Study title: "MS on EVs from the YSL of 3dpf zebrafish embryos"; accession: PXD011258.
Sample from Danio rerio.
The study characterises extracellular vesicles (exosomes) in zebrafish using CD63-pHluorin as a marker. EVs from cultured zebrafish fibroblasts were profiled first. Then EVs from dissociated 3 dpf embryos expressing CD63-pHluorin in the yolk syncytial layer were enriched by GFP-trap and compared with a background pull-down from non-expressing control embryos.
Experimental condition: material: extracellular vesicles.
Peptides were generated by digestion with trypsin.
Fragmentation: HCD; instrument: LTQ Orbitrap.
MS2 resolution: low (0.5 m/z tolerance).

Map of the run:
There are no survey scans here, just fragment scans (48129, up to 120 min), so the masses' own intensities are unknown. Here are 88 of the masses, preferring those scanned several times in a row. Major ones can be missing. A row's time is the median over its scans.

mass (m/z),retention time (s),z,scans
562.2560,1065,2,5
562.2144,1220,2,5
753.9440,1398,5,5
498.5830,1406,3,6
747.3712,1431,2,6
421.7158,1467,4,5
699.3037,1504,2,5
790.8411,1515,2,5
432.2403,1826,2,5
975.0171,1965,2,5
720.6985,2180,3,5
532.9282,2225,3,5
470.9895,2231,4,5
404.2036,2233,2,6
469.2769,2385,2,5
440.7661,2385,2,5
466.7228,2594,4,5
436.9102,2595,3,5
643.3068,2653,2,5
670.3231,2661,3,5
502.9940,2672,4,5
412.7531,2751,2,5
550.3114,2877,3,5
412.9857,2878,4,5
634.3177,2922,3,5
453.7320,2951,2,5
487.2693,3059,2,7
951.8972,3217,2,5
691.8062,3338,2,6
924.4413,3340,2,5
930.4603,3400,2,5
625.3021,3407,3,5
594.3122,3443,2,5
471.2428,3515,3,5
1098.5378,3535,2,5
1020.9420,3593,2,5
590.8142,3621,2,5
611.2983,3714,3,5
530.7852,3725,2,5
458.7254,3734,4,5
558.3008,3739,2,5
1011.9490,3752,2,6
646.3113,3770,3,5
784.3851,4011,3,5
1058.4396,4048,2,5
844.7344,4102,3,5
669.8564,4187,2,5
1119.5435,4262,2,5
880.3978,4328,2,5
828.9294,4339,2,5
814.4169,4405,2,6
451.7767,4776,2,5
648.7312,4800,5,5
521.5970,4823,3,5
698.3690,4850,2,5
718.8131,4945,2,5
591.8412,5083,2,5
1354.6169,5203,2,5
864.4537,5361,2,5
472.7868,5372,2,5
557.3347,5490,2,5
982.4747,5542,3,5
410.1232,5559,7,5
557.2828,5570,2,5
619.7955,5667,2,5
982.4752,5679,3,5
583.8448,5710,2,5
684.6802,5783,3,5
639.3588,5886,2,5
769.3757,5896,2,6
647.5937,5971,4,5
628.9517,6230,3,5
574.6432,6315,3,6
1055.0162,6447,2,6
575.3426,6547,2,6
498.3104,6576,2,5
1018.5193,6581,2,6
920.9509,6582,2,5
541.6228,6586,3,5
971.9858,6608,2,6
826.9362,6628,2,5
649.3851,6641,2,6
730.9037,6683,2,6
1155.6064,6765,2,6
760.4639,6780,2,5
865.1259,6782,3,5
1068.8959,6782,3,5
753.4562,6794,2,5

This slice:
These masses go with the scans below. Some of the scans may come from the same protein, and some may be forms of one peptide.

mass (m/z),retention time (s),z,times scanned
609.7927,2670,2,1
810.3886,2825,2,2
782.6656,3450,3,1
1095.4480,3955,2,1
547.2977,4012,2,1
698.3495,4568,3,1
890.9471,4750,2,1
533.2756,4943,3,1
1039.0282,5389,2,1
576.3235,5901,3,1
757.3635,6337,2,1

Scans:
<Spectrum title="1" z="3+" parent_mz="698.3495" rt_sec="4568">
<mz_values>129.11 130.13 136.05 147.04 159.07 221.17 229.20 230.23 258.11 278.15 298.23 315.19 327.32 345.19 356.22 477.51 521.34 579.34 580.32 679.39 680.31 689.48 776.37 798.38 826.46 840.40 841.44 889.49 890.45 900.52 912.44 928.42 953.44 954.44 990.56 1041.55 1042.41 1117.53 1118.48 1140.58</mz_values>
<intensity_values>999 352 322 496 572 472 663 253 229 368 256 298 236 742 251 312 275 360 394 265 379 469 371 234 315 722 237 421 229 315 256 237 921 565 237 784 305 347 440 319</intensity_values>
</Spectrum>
ID: GVWKPETNEVLNM[Oxidation]SFPTK - good, 90%
Assignments: a2 or y1-H2O at 129.11 | y1 at 147.04 | imm. W at 159.07 | a3 at 315.19 | y3 at 345.19 | b9(2+) at 521.34 | y5 at 579.34 | b6-H2O or y17(3+) at 679.39 | b6-NH3 at 680.31 | b7 at 798.38 | y7 at 840.40 | y7 iso1 at 841.44 | b8 at 912.44 | y8 at 953.44 | y8 iso1 at 954.44 | b9 at 1041.55 | b9 iso1 at 1042.41 | b10 at 1140.58

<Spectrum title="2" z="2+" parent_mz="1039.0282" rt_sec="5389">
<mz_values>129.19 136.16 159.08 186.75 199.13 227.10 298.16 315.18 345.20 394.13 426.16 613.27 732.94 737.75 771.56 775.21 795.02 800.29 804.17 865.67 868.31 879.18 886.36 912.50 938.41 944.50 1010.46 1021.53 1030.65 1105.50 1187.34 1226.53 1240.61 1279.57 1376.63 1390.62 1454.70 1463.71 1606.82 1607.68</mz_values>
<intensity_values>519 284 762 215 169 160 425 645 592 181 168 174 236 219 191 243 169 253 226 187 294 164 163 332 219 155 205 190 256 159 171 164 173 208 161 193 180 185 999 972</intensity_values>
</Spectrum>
ID: GVWKPETNEVLNMSFPTK - good, 90%
Assignments: a2 at 129.19 | imm. W at 159.08 | a3 at 315.18 | y3 at 345.20 | y14-H2O(2+) at 795.02 | y14(2+) at 804.17 | y15(2+) at 868.31 | b8 at 912.50 | y17(2+) at 1010.46 | y11 at 1279.57 | y14 at 1606.82 | y14 iso1 at 1607.68

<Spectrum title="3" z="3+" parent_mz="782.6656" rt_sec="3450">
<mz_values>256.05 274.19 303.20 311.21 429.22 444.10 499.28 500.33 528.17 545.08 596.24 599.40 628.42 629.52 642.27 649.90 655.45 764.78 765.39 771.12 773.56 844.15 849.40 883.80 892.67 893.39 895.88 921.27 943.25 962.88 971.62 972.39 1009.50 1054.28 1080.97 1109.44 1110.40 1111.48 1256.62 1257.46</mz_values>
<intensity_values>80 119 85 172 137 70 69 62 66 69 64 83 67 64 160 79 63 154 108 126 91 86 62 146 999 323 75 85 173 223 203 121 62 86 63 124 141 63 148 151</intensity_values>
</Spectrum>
ID: EGSMGTPDTDVFTC[Carbamidomethyl]TEEGEKR - good, 90%
Assignments: b3-H2O at 256.05 | b3 at 274.19 | y2 at 303.20 | b5-H2O at 444.10 | b6-H2O at 545.08 | b7-H2O or y17-H2O(3+) at 642.27 | y14(2+) at 844.15 | y15(2+) at 892.67 | y16(2+) at 943.25 | y17(2+) at 971.62 | y9 at 1109.44 | y10 at 1256.62

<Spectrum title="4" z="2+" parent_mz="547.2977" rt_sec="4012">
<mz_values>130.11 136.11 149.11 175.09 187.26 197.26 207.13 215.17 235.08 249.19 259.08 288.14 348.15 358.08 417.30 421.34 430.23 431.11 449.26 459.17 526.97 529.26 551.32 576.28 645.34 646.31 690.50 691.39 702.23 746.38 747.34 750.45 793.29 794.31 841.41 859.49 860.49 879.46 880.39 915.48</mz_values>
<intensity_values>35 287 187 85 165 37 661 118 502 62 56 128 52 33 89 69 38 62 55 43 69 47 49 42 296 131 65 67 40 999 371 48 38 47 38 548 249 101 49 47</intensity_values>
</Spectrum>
ID: AYITVEELR - firm, 99%
Assignments: imm. Y at 136.11 | y1 at 175.09 | a2 at 207.13 | b2 at 235.08 | y2 at 288.14 | b3 at 348.15 | y3 at 417.30 | y7(2+) at 430.23 | b4-H2O at 431.11 | b4 at 449.26 | y4-NH3 at 529.26 | y5 at 645.34 | y5 iso1 at 646.31 | y6 at 746.38 | y6 iso1 at 747.34 | y7-H2O at 841.41 | y7 at 859.49 | y7 iso1 at 860.49

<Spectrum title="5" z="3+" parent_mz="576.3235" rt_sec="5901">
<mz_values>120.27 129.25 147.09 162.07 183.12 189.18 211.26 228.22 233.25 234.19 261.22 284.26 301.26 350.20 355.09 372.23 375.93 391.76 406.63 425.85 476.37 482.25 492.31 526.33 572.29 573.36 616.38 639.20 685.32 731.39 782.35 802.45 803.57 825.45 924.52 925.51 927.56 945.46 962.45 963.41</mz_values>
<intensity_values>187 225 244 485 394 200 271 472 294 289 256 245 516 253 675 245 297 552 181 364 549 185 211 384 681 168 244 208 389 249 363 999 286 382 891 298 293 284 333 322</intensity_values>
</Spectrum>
ID: LFIFHSSLPIAEAPGK - good, 90%
Assignments: y1 at 147.09 | b2 or b4(2+) at 261.22 | y3 at 301.26 | y4 at 372.23 | y8(2+) at 391.76 | y6 at 572.29 | y6 iso1 at 573.36 | y7 at 685.32 | y8 at 782.35 | b8 at 945.46

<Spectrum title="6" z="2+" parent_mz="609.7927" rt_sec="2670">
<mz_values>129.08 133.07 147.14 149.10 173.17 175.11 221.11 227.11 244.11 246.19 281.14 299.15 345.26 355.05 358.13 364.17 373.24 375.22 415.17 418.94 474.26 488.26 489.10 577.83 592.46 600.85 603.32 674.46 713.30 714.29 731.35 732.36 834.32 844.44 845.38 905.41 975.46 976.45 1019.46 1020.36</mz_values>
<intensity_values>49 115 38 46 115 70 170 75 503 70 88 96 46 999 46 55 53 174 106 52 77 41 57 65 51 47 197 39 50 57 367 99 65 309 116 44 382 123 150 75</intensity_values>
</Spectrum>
ID: DQMLQEEVAR - firm, 99%
Assignments: y1 at 175.11 | b2-NH3 at 227.11 | b2 at 244.11 | y2 at 246.19 | y3 at 345.26 | b3-NH3 at 358.13 | b3 at 375.22 | y4 at 474.26 | b4 at 488.26 | prec-H2O(2+) at 600.85 | y5 at 603.32 | y6-H2O at 713.30 | y6-NH3 at 714.29 | y6 at 731.35 | y6 iso1 at 732.36 | y7 at 844.44 | y7 iso1 at 845.38 | y8 at 975.46 | y8 iso1 at 976.45

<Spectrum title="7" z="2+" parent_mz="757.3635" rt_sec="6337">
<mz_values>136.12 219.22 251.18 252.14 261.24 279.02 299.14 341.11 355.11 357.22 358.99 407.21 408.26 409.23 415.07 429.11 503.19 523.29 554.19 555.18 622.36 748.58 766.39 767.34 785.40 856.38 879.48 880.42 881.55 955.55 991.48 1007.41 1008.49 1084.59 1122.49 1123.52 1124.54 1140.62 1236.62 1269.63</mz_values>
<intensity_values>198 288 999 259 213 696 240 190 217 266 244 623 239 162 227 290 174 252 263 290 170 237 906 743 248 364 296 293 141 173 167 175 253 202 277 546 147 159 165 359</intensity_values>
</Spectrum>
ID: DYLDQLPDFPYK - firm, 99%
Assignments: imm. Y at 136.12 | a2 at 251.18 | b2 at 279.02 | y3 at 407.21 | y3 iso1 at 408.26 | y4 at 554.19 | prec-H2O(2+) at 748.58 | y6 at 766.39 | y7 at 879.48 | y8 at 1007.41 | y9 at 1122.49

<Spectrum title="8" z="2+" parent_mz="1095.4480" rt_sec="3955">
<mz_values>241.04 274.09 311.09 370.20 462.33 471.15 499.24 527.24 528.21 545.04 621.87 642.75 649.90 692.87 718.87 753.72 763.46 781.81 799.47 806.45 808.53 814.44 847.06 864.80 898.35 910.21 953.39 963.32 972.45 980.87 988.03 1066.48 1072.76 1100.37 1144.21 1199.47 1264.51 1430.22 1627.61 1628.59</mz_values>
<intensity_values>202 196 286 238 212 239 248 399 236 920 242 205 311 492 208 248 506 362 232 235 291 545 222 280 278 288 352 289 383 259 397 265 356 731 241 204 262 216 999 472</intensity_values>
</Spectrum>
Against scan 3, this peptide measures about 156.09 Da lighter. Recurring here: that scan's b3. Moved by the same mass, divided by the ion's charge: that scan's y9 to 953.39 (y8 here), y10 to 1100.37 (y9 here), y15(2+) to 814.44 (y14(2+) here), y16(2+) to 864.80 (y15(2+) here).
ID: EGSMGTPDTDVFTC[Carbamidomethyl]TEEGEK - good, 90%
Assignments: b3 at 274.09 | y4 or b5 at 462.33 | b6-H2O at 545.04 | y14(2+) at 814.44 | y15(2+) at 864.80 | y8 at 953.39 | a10 at 963.32 | y9 at 1100.37 | y10 at 1199.47 | y14 at 1627.61 | y14 iso1 at 1628.59

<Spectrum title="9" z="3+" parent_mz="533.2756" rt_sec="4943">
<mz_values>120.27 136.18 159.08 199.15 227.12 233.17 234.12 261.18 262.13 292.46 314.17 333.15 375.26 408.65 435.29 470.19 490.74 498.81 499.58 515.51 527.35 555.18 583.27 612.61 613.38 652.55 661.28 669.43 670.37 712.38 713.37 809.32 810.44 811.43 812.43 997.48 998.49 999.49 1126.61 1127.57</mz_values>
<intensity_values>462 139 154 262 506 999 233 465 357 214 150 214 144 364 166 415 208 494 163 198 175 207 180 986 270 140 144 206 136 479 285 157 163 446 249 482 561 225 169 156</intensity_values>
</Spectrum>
ID: LFNPEWVELHASR - firm, 99%
Assignments: imm. W at 159.08 | a2 at 233.17 | b2 at 261.18 | y2 at 262.13 | y3 at 333.15 | b3 at 375.26 | y10(3+) at 408.65 | y4 at 470.19 | y8-NH3(2+) or y8-H2O(2+) at 490.74 | prec-H2O(3+) at 527.35 | y5 at 583.27 | y10(2+) at 612.61 | y11(2+) at 669.43 | y6 or b12(2+) at 712.38 | y7 at 811.43 | y7 iso1 at 812.43 | y8 at 997.48 | y9 at 1126.61

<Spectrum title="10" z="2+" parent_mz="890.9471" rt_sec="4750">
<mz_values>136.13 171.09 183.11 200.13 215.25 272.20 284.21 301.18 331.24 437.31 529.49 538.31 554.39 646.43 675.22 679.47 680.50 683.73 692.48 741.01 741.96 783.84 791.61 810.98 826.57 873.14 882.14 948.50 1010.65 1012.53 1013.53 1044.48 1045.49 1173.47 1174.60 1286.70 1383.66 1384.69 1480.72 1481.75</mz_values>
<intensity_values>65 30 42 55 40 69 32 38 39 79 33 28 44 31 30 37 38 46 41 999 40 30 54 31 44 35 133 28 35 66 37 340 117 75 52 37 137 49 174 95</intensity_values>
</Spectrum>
ID: QATPPLEPEATWEGVR - firm, 99%
Assignments: b2-NH3 at 183.11 | b2 at 200.13 | b3-NH3 at 284.21 | b3 at 301.18 | y3 at 331.24 | y5 at 646.43 | y12(2+) at 692.48 | y13(2+) at 741.01 | y14(2+) at 791.61 | prec-H2O(2+) at 882.14 | y9 at 1044.48 | y9 iso1 at 1045.49 | y10 at 1173.47 | y10 iso1 at 1174.60 | y11 at 1286.70 | y12 at 1383.66 | y12 iso1 at 1384.69 | y13 at 1480.72 | y13 iso1 at 1481.75

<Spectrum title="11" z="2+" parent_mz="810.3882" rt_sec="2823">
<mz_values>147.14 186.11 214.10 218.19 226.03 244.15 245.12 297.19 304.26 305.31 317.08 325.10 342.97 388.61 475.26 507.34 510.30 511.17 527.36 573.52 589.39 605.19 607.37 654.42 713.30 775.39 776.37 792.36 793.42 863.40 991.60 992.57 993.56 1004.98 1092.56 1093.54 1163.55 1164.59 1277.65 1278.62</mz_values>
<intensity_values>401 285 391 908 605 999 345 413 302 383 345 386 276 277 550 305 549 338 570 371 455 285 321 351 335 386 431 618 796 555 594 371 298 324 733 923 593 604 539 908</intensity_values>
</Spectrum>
ID: ENVNATENC[Carbamidomethyl]ISAVAK - firm, 99%
Assignments: y1 at 147.14 | y2 at 218.19 | b2-H2O at 226.03 | b2 at 244.15 | b3-H2O at 325.10 | y5 at 475.26 | b5-H2O at 510.30 | y9 at 991.60 | y9 iso1 at 992.57 | y10 at 1092.56 | y11 at 1163.55 | y12 at 1277.65

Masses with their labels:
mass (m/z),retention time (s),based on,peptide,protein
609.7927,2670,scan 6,DQMLQEEVAR,actn3b
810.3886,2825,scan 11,ENVNATENC[Carbamidomethyl]ISAVAK,kpnb3
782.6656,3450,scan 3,EGSMGTPDTDVFTC[Carbamidomethyl]TEEGEKR,psmd12
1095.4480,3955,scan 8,EGSMGTPDTDVFTC[Carbamidomethyl]TEEGEK,psmd12
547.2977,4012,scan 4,AYITVEELR,a variant or close relative of actn3b
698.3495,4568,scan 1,GVWKPETNEVLNM[Oxidation]SFPTK,tmem38a
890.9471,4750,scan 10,QATPPLEPEATWEGVR,prpf40a
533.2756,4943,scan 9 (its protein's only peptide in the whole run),LFNPEWVELHASR,alg6 (rests on one peptide)
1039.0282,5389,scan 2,GVWKPETNEVLNMSFPTK,tmem38a
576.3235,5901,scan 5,LFIFHSSLPIAEAPGK,sec24c
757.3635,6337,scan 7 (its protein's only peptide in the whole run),DYLDQLPDFPYK,laptm4a (rests on one peptide)

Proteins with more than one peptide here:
- Scans 3 and 8: 2 peptides of 26S proteasome non-ATPase regulatory subunit 12 (psmd12, Q8AW07). These scans cover residues 330-350 of its 456 residues.
- Scans 4 and 6: 2 peptides of Actinin alpha 3b (actn3b, Q8AX99) or of its close relatives.